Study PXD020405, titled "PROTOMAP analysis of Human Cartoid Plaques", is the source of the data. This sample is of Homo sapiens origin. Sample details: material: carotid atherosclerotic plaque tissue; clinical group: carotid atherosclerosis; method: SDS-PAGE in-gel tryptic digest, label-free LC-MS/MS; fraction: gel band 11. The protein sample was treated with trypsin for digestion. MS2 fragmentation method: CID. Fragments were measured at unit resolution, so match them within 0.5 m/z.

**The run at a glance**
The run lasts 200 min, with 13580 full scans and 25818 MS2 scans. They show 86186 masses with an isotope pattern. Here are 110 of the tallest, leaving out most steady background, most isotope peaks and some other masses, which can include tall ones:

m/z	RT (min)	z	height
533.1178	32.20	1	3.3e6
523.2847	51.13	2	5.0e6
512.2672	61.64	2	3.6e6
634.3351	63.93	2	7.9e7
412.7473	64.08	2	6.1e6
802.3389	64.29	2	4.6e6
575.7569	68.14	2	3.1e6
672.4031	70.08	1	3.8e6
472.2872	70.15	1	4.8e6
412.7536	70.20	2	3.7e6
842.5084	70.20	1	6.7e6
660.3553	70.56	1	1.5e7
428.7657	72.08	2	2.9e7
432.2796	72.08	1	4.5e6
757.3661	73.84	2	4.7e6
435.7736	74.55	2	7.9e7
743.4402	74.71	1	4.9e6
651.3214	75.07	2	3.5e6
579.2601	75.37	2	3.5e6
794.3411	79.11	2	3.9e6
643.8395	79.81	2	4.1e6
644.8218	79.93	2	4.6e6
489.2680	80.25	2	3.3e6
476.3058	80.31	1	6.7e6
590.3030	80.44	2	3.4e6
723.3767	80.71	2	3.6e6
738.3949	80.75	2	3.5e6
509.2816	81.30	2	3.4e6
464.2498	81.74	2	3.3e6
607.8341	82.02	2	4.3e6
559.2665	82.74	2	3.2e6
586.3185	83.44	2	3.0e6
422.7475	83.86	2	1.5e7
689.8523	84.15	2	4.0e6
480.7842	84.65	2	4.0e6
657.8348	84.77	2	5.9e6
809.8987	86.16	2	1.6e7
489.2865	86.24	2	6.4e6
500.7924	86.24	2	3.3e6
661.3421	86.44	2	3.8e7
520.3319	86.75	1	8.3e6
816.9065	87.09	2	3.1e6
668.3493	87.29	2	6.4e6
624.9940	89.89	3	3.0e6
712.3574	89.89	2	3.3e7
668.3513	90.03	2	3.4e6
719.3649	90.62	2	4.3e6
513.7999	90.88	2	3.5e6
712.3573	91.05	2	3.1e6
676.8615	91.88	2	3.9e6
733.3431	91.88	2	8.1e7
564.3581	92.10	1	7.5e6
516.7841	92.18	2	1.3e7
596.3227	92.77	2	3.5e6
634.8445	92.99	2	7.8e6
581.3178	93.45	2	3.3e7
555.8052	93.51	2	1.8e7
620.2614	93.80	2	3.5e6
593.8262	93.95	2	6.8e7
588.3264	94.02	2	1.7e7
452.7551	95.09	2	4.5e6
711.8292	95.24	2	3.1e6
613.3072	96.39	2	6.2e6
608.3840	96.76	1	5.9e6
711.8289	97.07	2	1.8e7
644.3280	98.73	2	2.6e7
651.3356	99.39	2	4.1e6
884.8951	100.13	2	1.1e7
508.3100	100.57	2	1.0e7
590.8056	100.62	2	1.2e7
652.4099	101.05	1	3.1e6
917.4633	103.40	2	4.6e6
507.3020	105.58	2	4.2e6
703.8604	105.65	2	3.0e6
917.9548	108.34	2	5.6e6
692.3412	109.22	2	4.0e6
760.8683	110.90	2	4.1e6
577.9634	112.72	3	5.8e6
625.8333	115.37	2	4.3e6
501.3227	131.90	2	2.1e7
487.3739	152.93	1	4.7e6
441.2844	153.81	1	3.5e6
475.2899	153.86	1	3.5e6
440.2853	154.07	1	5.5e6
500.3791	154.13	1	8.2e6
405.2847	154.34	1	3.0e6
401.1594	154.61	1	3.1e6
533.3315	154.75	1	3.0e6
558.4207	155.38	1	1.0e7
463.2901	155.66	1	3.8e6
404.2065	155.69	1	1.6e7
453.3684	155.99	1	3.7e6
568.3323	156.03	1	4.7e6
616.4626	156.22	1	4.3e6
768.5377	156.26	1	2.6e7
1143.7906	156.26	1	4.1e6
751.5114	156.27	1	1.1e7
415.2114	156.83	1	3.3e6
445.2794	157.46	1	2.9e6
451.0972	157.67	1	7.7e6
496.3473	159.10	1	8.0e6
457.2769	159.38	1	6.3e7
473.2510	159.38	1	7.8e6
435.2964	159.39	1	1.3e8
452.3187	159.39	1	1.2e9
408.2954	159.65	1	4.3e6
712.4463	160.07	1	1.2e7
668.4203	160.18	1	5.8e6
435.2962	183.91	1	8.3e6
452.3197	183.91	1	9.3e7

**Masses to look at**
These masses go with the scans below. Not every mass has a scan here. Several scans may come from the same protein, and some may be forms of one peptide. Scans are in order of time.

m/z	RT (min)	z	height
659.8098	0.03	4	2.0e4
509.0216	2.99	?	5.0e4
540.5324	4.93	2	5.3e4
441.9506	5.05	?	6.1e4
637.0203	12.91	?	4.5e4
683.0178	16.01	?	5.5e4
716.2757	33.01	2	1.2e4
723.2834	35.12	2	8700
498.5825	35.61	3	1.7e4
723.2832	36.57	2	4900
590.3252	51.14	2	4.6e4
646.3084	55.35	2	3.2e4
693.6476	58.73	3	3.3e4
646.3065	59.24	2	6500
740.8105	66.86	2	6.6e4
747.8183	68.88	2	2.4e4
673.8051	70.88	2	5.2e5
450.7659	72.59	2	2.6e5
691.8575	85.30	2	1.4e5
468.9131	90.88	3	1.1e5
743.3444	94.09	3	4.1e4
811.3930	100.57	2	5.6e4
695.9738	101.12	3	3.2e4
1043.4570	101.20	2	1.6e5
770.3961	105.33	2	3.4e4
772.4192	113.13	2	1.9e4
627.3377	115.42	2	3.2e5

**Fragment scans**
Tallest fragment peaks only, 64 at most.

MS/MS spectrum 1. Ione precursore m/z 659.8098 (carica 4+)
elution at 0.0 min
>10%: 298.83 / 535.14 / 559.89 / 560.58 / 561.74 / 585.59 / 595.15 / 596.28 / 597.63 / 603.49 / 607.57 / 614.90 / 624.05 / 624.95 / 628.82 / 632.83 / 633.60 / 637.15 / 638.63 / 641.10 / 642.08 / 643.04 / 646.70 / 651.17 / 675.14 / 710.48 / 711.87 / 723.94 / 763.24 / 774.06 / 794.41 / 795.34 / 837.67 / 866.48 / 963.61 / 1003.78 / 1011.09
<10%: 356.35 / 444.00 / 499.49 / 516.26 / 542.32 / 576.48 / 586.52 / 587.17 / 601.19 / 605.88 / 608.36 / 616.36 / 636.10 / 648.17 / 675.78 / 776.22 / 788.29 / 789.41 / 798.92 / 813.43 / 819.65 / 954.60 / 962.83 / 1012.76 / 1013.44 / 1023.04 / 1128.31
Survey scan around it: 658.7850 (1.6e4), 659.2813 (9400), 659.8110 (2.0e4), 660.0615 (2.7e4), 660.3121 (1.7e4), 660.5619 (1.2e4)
Candidate peptides: no confident match

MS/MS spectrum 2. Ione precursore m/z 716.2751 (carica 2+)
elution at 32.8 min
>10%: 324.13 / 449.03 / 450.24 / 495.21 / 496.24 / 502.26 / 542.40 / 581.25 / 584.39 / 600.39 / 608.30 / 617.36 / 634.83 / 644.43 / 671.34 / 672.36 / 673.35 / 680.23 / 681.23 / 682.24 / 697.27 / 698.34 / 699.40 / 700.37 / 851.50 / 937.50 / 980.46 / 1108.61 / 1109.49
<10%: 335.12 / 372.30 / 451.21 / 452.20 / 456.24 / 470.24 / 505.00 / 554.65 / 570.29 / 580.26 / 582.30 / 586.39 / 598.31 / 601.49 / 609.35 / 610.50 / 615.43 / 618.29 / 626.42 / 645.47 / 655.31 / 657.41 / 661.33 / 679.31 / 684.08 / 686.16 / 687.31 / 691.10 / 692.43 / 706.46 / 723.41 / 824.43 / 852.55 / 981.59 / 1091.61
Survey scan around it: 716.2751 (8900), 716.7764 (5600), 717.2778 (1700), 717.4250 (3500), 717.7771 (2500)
Candidate peptides:
* YC(+57.02)QEQDLC(+57.02)C(+57.02)R	99%
Matched peaks:
y2 335.12
y3 495.21
y4 608.30
y5 723.41
y6 851.50
y7 980.46
y8 1108.61
y9++ 634.83
b2 324.13
b3 452.20
b4 581.25
b6 824.43
b7 937.50
y3 iso1 496.24
b4 iso1 582.30
y4 iso1 609.35
y6 iso1 852.55
y7 iso1 981.59
y8 iso1 1109.49

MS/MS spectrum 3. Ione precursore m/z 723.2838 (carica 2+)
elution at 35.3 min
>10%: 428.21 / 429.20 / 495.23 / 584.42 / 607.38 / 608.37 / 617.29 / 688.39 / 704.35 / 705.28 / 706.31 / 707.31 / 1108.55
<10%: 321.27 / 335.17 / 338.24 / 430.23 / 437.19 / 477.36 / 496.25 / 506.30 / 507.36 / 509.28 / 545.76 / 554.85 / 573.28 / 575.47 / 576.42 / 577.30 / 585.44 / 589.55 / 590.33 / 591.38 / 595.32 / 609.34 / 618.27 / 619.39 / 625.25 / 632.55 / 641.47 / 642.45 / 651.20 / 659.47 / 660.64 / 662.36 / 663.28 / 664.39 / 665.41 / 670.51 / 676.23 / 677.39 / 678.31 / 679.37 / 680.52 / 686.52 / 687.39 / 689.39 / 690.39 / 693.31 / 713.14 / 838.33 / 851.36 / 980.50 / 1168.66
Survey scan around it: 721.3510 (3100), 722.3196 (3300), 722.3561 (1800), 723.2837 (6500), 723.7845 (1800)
Candidate peptides: no confident match

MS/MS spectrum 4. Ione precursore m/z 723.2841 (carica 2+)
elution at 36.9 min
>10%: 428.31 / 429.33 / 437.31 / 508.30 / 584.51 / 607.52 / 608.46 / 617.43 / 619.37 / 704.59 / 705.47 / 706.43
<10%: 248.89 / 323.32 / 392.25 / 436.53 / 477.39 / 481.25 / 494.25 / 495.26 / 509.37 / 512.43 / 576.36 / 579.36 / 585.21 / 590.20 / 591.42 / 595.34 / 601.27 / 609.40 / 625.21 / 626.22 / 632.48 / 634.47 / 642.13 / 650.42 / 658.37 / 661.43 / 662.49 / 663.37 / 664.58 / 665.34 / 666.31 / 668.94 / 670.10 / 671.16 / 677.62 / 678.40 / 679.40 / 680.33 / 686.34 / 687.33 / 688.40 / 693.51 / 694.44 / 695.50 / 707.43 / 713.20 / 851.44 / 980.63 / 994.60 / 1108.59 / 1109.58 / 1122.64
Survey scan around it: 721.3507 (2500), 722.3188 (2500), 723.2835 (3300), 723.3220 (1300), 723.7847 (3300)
Candidate peptides: no confident match

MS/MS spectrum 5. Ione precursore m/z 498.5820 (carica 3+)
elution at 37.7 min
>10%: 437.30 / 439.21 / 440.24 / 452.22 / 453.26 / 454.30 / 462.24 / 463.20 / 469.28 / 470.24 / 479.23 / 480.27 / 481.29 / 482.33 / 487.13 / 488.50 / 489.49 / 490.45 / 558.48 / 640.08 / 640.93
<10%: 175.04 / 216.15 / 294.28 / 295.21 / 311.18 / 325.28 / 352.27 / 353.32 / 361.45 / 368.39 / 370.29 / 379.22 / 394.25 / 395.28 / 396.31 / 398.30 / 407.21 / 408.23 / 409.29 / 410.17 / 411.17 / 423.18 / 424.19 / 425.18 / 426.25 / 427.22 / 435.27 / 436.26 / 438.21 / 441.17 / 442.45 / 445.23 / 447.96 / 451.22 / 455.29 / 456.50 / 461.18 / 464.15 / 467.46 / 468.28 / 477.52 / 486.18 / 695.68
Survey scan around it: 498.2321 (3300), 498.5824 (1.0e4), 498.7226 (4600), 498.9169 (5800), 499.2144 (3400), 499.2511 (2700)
Candidate peptides:
* GEFEAGISKNGQTR	98%
Matched peaks:
y1 175.04
y4 461.18
y8++ 452.22
b9-H2O++ 451.22

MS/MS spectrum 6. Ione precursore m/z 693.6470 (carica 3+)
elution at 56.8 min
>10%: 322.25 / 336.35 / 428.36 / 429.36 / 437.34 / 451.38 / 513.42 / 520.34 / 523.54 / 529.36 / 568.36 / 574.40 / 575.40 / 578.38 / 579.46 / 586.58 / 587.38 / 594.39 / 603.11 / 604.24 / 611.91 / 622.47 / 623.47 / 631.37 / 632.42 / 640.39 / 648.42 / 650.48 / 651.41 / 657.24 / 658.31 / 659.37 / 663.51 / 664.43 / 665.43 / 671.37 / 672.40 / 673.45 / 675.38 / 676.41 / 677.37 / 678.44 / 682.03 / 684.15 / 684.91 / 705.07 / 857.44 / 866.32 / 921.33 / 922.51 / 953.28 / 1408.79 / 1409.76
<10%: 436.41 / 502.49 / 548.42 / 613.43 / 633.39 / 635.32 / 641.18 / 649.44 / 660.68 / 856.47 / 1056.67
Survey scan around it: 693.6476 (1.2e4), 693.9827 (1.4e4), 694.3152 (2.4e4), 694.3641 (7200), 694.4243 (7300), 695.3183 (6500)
Candidate peptides:
* QQHEGAQGALDSGEPPQC(+71.04)R	85%
* other	15%
Matched peaks:
y4 574.40
y5 671.37
y5++ 336.35
y7 857.44
y11++ 622.47
b11++ 568.36
b12++ 611.91
b13++ 640.39
b14 1408.79
b14++ 705.07
b17++ 866.32
b18++ 953.28
b13-H2O++ 631.37
y5 iso1 672.40

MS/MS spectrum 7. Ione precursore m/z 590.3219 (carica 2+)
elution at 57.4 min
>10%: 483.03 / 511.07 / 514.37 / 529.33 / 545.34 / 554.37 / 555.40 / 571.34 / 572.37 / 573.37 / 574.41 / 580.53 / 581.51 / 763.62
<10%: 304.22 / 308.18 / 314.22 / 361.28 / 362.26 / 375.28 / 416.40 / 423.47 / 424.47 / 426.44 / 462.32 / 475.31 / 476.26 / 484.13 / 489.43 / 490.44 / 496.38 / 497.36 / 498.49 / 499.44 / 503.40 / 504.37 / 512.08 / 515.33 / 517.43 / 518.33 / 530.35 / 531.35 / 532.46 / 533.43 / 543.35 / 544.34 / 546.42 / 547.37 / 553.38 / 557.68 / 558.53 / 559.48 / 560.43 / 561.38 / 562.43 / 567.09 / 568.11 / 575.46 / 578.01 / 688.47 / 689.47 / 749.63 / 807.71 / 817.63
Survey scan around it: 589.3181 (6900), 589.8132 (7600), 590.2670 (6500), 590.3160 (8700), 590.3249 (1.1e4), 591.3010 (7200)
Candidate peptides: no confident match

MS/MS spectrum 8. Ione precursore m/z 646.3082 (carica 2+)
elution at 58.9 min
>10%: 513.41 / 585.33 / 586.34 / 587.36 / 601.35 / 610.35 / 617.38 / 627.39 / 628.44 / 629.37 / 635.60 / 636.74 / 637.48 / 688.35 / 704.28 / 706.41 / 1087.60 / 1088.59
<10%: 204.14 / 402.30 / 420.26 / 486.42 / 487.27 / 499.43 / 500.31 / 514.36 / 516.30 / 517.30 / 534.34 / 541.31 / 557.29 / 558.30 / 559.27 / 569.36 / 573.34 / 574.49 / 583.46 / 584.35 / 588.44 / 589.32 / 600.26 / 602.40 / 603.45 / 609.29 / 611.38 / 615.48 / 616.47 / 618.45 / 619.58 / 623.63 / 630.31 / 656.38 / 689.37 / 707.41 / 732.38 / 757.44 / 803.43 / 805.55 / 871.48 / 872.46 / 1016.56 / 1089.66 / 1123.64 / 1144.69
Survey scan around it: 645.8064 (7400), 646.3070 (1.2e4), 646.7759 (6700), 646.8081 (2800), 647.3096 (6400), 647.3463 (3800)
Candidate peptides:
* KGEDGKGNGEDGK as its M+1 isotope	30%
* DDKKDTDVGGGGK	15%
* other	55%
The evidence is split between these peptides.
Matched peaks, taking the likeliest candidate:
y2 204.14
y6 619.58
b6 615.48
b11 1087.60
b12 1144.69
y6-H2O 601.35
a4 402.30
p-H2O++ 636.74
b11 iso1 1088.59

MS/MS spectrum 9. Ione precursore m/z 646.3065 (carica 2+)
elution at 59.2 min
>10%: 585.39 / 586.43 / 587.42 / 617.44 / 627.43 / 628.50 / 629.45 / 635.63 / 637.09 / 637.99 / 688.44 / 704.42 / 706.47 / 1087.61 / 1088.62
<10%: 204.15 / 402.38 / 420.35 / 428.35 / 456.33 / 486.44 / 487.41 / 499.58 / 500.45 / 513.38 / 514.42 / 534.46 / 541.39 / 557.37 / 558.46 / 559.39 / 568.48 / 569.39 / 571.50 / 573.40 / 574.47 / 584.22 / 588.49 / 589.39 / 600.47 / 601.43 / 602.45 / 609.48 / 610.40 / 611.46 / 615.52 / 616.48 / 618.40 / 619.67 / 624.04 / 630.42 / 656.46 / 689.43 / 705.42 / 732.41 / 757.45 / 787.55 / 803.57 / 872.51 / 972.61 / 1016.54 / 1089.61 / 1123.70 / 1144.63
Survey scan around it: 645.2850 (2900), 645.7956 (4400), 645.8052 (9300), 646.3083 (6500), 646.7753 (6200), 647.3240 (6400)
Candidate peptides:
* KGEDGKGNGEDGK as its M+1 isotope	35%
* other	65%
Matched peaks:
y2 204.15
b5 487.41
b6 615.52
b10 972.61
b11 1087.61
y6-H2O 601.43
y8-NH3 787.55
a4 402.38
p-H2O++ 637.09
b11 iso1 1088.62

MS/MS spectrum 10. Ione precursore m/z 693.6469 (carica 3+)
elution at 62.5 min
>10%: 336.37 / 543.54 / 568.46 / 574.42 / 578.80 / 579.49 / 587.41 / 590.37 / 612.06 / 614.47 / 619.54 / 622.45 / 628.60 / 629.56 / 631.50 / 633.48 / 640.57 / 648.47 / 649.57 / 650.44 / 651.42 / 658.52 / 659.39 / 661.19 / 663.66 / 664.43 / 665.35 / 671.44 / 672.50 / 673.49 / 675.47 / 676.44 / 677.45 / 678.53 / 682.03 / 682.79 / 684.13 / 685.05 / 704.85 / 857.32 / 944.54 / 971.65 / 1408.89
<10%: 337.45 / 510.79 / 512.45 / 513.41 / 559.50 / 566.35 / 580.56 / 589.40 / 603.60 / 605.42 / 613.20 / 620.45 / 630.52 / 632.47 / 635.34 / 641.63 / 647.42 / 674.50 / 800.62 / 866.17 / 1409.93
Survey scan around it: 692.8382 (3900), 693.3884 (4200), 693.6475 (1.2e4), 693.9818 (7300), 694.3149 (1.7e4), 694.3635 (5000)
The same precursor as scan 6, but 6 min later. A modification may sit on another residue here, which would move the fragments between the two sites. Recurring here: that scan's b13++, b14++, b17++, y4, y5, y5++, y7 and y11++.
Candidate peptides:
* QQHEGAQGALDSGEPPQC(+57.02)R(+14.02)	85%
* other	15%
Matched peaks:
y4 574.42
y5 671.44
y5++ 336.37
y7 857.32
y8 944.54
y11++ 622.45
b10++ 510.79
b11++ 568.46
b12++ 612.06
b13++ 640.57
b14++ 704.85
b17++ 866.17
b13-H2O++ 631.50
y5 iso1 672.50

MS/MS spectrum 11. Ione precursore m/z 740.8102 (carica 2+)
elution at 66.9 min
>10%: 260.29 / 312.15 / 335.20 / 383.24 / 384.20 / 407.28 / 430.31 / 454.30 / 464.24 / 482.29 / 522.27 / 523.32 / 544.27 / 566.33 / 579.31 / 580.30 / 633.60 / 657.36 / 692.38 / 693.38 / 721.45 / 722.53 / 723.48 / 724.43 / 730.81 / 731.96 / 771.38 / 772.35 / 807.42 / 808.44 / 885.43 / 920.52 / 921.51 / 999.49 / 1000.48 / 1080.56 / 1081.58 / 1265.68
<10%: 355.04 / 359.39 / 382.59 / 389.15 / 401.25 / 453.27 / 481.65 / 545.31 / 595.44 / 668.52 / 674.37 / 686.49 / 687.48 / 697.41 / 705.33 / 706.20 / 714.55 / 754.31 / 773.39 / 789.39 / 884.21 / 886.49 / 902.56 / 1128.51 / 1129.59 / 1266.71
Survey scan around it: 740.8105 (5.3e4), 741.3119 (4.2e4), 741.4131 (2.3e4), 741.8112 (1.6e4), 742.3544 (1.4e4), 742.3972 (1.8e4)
Candidate peptides:
* QSGQC(+57.02)LDIDEC(+57.02)R	99%
Matched peaks:
y2 335.20
y3 464.24
y4 579.31
y5 692.38
y6 807.42
y7 920.52
y8 1080.56
y10 1265.68
y10++ 633.60
b4 401.25
b6 674.37
b7 789.39
b8 902.56
b4-H2O 383.24
b5-NH3 544.27
b6-NH3 657.36
b7-H2O 771.38
b7-NH3 772.35
b8-NH3 885.43
b9-H2O 999.49
b10-H2O 1128.51
p-H2O++ 731.96
b5-NH3 iso1 545.31
y4 iso1 580.30
y5 iso1 693.38
b7-NH3 iso1 773.39
y6 iso1 808.44
b8-NH3 iso1 886.49
y7 iso1 921.51
y8 iso1 1081.58
y10 iso1 1266.71

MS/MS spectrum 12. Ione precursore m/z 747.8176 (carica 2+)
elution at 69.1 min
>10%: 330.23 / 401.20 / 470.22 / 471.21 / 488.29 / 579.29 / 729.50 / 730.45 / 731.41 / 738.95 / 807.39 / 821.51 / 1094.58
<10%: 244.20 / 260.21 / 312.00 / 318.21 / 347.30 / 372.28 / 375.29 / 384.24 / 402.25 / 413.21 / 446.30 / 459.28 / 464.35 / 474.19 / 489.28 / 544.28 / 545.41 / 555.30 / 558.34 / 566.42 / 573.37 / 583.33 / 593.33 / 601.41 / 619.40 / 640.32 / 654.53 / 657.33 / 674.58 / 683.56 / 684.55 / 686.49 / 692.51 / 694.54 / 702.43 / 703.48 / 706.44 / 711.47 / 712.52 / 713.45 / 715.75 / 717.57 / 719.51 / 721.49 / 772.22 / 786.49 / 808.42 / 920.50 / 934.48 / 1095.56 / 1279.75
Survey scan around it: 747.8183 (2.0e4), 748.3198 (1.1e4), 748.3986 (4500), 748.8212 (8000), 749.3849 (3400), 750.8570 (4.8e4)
Candidate peptides: unknown

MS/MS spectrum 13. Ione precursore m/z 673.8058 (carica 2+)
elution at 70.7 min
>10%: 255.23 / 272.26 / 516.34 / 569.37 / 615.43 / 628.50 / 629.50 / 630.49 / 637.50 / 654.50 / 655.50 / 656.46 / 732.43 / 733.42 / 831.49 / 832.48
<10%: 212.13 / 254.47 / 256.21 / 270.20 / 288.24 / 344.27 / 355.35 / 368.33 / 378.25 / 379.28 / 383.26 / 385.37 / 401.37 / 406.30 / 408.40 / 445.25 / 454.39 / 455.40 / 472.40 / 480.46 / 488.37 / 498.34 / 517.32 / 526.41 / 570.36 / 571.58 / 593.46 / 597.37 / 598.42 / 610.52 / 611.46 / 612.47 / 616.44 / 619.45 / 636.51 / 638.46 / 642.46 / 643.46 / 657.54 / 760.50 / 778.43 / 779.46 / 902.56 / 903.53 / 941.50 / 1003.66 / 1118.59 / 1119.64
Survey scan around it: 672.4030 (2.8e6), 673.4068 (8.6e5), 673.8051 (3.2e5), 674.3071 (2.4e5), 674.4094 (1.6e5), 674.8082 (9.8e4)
Candidate peptides: unidentified

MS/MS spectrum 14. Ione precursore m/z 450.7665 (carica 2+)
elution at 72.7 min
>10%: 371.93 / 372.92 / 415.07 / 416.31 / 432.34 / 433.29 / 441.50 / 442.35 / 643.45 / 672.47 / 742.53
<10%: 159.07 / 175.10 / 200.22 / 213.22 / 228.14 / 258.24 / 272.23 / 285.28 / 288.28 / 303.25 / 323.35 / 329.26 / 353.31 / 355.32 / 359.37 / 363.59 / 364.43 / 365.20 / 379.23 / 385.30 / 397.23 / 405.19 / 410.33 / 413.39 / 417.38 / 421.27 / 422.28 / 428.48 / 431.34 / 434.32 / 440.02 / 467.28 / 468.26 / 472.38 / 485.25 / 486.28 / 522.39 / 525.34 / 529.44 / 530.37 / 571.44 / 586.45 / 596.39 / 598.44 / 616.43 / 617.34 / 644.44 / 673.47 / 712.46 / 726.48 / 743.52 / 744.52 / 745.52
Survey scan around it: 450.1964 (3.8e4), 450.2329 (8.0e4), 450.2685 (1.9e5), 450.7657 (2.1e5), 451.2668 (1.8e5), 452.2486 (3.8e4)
Candidate peptides:
* SAVGNLALR	80%
* QENLLKR	15%
The evidence is split between these peptides.
Matched peaks, taking the likeliest candidate:
y1 175.10
y2 288.28
y3 359.37
y4 472.38
y5 586.45
y6 643.45
y7 742.53
y7++ 371.93
b2 159.07
b3 258.24
b8 726.48
b6-NH3 525.34
b7-NH3 596.39
p-H2O++ 441.50
y6 iso1 644.44
y7 iso1 743.52

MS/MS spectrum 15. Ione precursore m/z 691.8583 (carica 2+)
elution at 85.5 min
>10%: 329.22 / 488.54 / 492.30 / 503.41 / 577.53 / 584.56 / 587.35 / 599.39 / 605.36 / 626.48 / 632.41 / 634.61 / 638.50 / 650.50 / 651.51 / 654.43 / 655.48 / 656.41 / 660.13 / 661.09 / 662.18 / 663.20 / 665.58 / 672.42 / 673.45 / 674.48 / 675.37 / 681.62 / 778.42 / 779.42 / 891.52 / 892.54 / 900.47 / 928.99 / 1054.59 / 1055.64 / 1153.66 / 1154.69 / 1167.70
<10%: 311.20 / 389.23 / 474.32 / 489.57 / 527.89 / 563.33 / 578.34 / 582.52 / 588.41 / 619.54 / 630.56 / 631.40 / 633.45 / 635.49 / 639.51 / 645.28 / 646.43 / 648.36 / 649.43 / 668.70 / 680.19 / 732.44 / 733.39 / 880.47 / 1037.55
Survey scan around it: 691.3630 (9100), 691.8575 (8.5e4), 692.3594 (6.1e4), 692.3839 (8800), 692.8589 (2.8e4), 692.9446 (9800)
Candidate peptides:
* NTLYLQM(+15.99)NSLR(+14.02)	85%
* other	15%
Matched peaks:
y3 389.23
y4 503.41
y5 650.50
y6 778.42
y7 891.52
y8 1054.59
y8++ 527.89
y9 1167.70
y9++ 584.56
b3 329.22
b4 492.30
b5 605.36
b6 733.39
b7 880.47
y5-H2O 632.41
y8-NH3 1037.55
b3-H2O 311.20
b4-H2O 474.32
b5-H2O 587.35
y5 iso1 651.51
y6 iso1 779.42
y7 iso1 892.54
y8 iso1 1055.64

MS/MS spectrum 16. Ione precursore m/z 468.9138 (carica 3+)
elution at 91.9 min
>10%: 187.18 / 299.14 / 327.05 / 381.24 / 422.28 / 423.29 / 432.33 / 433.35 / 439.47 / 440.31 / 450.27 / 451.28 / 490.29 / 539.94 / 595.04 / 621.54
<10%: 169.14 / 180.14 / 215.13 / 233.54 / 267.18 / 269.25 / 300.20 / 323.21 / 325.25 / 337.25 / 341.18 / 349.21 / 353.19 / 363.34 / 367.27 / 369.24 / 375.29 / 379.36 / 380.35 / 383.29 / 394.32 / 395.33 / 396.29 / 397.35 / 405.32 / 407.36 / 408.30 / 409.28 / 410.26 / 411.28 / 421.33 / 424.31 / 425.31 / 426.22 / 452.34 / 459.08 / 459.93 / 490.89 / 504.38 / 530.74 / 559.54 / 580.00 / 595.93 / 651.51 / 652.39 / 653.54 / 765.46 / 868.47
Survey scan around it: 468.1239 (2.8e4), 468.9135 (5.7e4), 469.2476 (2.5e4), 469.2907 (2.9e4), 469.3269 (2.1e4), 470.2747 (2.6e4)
Candidate peptides:
* YYVTIIDAPGHR	99%
Matched peaks:
y3 369.24
y6 652.39
y7 765.46
y7++ 383.29
y9++ 490.29
y10++ 539.94
y11++ 621.54
b3 426.22
b7 868.47
a2 299.14
b2 or y6++ 327.05

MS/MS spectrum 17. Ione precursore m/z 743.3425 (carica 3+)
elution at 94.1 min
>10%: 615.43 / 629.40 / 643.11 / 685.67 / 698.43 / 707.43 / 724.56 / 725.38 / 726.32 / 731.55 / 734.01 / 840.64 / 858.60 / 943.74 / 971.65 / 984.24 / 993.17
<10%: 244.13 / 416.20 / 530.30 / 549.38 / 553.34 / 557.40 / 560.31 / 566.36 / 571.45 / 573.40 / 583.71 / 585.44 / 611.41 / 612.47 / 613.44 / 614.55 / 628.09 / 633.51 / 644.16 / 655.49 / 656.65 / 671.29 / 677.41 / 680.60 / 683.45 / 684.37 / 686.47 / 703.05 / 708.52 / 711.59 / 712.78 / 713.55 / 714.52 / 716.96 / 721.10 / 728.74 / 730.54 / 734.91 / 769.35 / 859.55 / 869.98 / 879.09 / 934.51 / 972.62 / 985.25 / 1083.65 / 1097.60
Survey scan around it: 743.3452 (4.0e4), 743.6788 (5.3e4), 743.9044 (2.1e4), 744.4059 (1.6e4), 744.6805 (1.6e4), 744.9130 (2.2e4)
Candidate peptides: none found

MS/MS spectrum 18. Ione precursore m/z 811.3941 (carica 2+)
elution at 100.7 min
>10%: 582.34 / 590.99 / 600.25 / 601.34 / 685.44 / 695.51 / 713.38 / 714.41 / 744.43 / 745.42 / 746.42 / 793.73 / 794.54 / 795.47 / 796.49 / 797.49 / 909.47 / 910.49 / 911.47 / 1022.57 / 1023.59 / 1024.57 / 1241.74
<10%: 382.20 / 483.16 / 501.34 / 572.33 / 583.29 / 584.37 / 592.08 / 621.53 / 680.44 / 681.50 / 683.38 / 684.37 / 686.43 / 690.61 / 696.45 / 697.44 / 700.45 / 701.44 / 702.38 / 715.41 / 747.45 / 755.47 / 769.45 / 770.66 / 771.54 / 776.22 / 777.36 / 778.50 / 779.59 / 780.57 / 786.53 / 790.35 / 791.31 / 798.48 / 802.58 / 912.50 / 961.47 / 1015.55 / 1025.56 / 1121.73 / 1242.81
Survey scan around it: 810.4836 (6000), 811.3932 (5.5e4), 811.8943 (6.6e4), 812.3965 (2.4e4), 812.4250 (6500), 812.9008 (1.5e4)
Candidate peptides:
* EIEEVLTPEM(+15.99)LM(+15.99)R	99%
Matched peaks:
y7 909.47
y8 1022.57
y9 1121.73
b4 501.34
b5 600.25
b6 713.38
y6-H2O 790.35
y6-NH3 791.31
b4-H2O 483.16
b7-H2O 796.49
a5 572.33
a6 685.44
a7 786.53
y4 or b5-H2O 582.34
p-H2O++ 802.58
b5 iso1 601.34
b6 iso1 714.41
b7-H2O iso1 797.49

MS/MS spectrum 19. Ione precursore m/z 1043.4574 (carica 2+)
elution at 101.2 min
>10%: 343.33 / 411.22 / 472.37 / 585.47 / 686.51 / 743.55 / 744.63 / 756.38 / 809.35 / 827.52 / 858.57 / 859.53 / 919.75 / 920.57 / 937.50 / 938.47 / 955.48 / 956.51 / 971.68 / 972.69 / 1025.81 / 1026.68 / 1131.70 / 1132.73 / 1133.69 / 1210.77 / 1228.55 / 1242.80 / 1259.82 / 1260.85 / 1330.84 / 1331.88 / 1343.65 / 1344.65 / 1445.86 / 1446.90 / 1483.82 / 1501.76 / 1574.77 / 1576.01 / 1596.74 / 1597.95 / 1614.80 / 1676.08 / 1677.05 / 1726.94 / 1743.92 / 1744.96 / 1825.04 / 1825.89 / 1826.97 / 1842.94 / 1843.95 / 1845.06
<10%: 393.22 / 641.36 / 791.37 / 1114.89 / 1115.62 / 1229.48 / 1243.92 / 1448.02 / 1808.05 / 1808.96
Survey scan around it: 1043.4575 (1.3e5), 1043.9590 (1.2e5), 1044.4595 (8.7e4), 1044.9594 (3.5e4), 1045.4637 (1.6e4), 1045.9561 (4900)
Candidate peptides:
* C(+57.02)SYTEDAQC(+57.02)IDGTIEVPK	99%
Matched peaks:
y3 343.33
y4 472.37
y5 585.47
y6 686.51
y7 743.55
y8 858.57
y9 971.68
y10 1131.70
y11 1259.82
y12 1330.84
y13 1445.86
y14 1574.77
y15 1676.08
b3 411.22
b5 641.36
b6 756.38
b7 827.52
b8 955.48
b9 1115.62
b10 1228.55
b11 1343.65
b13 1501.76
b14 1614.80
b15 1743.92
b16 1842.94
y11-NH3 1242.80
b3-H2O 393.22
b7-H2O 809.35
b8-H2O 937.50
b14-H2O 1596.74
y7 iso1 744.63
y8 iso1 859.53
b8 iso1 956.51
y9 iso1 972.69
y10 iso1 1132.73
b10 iso1 1229.48
y11-NH3 iso1 1243.92
y11 iso1 1260.85
y12 iso1 1331.88
b11 iso1 1344.65
y13 iso1 1446.90
y15 iso1 1677.05
b15 iso1 1744.96
b16 iso1 1843.95

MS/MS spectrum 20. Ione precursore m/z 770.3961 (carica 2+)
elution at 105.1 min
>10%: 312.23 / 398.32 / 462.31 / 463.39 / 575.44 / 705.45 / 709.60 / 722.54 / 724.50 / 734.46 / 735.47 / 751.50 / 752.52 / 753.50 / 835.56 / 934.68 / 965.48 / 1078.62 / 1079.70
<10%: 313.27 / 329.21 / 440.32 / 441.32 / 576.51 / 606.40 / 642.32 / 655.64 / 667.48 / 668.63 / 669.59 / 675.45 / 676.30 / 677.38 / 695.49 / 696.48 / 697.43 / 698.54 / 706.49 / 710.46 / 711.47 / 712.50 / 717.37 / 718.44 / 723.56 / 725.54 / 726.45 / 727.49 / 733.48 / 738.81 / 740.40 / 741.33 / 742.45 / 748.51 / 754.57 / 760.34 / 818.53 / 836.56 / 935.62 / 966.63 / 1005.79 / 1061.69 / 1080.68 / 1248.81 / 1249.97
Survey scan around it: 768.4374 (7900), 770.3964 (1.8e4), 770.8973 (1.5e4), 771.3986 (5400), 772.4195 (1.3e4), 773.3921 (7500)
Candidate peptides:
* YQDQAVLFIPAM(+15.99)K	99%
Matched peaks:
y4 462.31
y5 575.44
y6 722.54
y7 835.56
y8 934.68
y9 1005.79
y11 1248.81
b5 606.40
b6 705.45
b8 965.48
b9 1078.62
b9-NH3 1061.69
y4 iso1 463.39
y5 iso1 576.51
b6 iso1 706.49
y6 iso1 723.56
y7 iso1 836.56
y8 iso1 935.62
b8 iso1 966.63
b9 iso1 1079.70
y11 iso1 1249.97

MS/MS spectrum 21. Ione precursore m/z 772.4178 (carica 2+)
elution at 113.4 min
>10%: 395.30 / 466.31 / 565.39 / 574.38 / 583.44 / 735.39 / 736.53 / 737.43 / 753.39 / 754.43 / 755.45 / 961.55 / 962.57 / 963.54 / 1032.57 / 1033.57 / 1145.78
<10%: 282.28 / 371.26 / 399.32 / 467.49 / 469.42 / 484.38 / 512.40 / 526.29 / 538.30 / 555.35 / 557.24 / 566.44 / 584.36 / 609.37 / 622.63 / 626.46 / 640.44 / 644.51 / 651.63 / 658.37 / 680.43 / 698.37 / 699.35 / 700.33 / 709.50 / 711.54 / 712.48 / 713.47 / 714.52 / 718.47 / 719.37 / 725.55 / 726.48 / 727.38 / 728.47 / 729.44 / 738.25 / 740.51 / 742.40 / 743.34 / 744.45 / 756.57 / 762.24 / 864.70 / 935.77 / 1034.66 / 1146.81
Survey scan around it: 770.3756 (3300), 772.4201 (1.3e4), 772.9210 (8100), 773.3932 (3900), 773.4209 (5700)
Candidate peptides:
* VSLVLAPALAAC(+71.04)GC(+57.02)K	65%
* other	35%
Matched peaks:
y4 538.30
y5 609.37
y9 961.55
y10 1032.57
y11 1145.78
b4 399.32
b5 512.40
b6 583.44
b9 864.70
b10 935.77
b3-H2O 282.28
b6-H2O 565.39
a4 371.26
a5 484.38
y6 or b7 680.43
b6 iso1 584.36
y9 iso1 962.57
y10 iso1 1033.57
y11 iso1 1146.81

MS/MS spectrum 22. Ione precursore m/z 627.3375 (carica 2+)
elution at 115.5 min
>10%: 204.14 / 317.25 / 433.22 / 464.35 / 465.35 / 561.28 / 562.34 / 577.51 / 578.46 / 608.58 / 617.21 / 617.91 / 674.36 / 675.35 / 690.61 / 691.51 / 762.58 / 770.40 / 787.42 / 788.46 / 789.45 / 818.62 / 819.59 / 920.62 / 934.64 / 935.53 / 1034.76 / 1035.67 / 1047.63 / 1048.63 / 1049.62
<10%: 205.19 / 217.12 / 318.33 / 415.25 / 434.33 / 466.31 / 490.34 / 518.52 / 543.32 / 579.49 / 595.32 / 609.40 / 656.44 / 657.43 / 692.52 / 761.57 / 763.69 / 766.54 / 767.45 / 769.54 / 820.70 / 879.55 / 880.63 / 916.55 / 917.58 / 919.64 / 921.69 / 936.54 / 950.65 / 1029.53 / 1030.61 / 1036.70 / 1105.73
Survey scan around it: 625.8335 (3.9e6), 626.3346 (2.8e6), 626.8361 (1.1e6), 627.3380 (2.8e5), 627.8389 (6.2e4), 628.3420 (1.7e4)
Candidate peptides: not identified

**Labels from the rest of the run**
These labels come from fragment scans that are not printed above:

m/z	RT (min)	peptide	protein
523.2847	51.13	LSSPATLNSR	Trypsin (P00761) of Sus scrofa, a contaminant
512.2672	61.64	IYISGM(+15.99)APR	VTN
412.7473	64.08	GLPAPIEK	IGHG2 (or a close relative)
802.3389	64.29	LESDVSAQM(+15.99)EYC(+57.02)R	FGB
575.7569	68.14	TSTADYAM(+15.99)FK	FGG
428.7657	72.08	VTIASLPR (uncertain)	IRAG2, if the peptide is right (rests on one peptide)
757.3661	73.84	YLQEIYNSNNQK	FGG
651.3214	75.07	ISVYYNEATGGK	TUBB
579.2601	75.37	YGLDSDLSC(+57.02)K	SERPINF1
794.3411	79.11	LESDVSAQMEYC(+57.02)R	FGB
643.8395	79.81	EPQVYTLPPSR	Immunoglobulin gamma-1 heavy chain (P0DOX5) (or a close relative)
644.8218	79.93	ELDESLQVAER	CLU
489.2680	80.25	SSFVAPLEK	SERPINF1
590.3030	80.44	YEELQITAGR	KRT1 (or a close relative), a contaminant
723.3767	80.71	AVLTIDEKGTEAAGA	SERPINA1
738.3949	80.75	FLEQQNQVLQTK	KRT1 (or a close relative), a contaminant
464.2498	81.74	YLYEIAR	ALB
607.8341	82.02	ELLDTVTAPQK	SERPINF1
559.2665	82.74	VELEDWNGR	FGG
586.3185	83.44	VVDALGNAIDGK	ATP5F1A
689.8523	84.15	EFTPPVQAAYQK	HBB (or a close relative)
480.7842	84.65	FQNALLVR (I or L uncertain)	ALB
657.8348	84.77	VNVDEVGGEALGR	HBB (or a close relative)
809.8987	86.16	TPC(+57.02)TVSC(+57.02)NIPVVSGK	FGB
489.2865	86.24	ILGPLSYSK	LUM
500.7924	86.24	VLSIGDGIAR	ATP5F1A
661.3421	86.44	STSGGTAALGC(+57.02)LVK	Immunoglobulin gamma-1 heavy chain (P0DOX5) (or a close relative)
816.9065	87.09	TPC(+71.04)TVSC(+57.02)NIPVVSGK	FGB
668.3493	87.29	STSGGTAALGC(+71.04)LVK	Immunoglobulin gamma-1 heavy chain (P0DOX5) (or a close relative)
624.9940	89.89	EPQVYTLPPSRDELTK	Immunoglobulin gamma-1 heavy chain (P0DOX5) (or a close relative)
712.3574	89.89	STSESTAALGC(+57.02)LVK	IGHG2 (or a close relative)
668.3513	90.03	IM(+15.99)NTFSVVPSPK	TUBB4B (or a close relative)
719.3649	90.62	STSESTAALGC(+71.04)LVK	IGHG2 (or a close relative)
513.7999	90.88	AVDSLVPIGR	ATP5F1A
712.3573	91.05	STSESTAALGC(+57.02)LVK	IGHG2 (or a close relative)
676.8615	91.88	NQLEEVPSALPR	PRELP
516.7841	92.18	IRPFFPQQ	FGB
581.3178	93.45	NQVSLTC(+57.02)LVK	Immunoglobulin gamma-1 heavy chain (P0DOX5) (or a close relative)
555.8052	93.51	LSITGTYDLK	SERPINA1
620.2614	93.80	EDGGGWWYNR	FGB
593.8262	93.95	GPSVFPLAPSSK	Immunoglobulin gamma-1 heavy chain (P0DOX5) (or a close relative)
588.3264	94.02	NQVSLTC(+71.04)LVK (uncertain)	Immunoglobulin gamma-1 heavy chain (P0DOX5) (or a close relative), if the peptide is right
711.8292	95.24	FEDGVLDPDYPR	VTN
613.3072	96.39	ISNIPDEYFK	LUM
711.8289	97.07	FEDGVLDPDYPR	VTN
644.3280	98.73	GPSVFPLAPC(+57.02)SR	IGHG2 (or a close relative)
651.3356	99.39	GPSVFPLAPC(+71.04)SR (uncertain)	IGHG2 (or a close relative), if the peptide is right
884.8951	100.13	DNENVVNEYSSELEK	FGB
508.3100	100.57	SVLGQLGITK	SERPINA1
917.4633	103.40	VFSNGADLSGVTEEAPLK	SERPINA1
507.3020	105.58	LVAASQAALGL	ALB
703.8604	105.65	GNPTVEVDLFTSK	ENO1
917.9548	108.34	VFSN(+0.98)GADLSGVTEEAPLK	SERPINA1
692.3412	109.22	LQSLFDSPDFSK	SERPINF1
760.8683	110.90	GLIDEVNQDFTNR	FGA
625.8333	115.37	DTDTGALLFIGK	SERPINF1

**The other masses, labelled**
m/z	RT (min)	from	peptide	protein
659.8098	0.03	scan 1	no label	-
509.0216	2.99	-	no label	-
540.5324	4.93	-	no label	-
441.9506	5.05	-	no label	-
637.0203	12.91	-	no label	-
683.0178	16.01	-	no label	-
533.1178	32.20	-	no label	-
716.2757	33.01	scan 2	YC(+57.02)QEQDLC(+57.02)C(+57.02)R	TINAGL1
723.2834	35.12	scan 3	no label	-
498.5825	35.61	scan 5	GEFEAGISKNGQTR	EEF1A1 (or a close relative)
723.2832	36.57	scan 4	no label	-
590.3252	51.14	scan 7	no label	-
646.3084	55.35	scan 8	KGEDGKGNGEDGK as its M+1 isotope (only a guess)	HMGN5, if the peptide is right
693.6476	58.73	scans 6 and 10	QQHEGAQGALDSGEPPQC(+57.02)R(+14.02)	LSP1
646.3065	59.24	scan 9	KGEDGKGNGEDGK as its M+1 isotope (only a guess)	HMGN5, if the peptide is right
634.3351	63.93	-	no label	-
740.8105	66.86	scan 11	QSGQC(+57.02)LDIDEC(+57.02)R	FBLN5
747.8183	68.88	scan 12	no label	-
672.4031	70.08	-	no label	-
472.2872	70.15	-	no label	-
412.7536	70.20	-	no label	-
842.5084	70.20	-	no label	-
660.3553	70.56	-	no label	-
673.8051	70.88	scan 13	no label	-
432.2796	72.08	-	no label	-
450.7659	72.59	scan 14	SAVGNLALR (uncertain)	-
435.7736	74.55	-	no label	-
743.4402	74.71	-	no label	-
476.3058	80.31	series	probably an ethoxylated polymer, in a series with steps of C2H4O	-
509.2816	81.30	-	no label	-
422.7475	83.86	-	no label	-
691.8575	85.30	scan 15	NTLYLQM(+15.99)NSLR(+14.02)	IGHV3-53 (or a close relative)
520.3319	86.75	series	probably an ethoxylated polymer, in a series with steps of C2H4O	-
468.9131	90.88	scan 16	YYVTIIDAPGHR	EEF1A1 (or a close relative)
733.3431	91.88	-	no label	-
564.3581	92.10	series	probably an ethoxylated polymer, in a series with steps of C2H4O	-
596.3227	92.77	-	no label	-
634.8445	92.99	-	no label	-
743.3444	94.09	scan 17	no label	-
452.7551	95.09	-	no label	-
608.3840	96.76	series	probably an ethoxylated polymer, in a series with steps of C2H4O	-
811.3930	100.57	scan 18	EIEEVLTPEM(+15.99)LM(+15.99)R	SERPINA4
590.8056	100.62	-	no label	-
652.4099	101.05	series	probably an ethoxylated polymer, in a series with steps of C2H4O	-
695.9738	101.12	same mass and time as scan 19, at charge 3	C(+57.02)SYTEDAQC(+57.02)IDGTIEVPK	APOH
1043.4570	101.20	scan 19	C(+57.02)SYTEDAQC(+57.02)IDGTIEVPK	APOH
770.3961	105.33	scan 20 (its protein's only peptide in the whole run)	YQDQAVLFIPAM(+15.99)K	GP6 (rests on one peptide)
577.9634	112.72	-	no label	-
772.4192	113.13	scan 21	VSLVLAPALAAC(+71.04)GC(+57.02)K (uncertain)	TYMP, if the peptide is right
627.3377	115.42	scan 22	no label	-
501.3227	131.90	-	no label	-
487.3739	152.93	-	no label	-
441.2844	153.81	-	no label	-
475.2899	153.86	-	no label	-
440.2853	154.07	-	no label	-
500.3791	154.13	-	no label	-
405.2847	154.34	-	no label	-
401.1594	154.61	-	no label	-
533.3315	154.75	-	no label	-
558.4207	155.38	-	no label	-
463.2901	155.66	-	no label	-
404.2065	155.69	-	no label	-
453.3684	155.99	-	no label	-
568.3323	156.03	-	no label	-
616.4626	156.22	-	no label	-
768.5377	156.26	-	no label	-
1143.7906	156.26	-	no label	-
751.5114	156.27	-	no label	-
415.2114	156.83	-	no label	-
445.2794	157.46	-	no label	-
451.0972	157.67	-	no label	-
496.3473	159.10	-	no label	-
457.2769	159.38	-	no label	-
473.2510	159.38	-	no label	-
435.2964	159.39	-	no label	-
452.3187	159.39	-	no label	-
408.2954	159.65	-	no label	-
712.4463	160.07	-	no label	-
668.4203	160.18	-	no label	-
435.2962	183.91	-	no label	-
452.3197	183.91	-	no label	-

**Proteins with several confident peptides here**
- Scans 5 and 16: 2 peptides of Elongation factor 1-alpha 1 (EEF1A1, P68104). These scans cover residues 85-96 and 121-134 of its 462 residues. Each could also come from a close relative.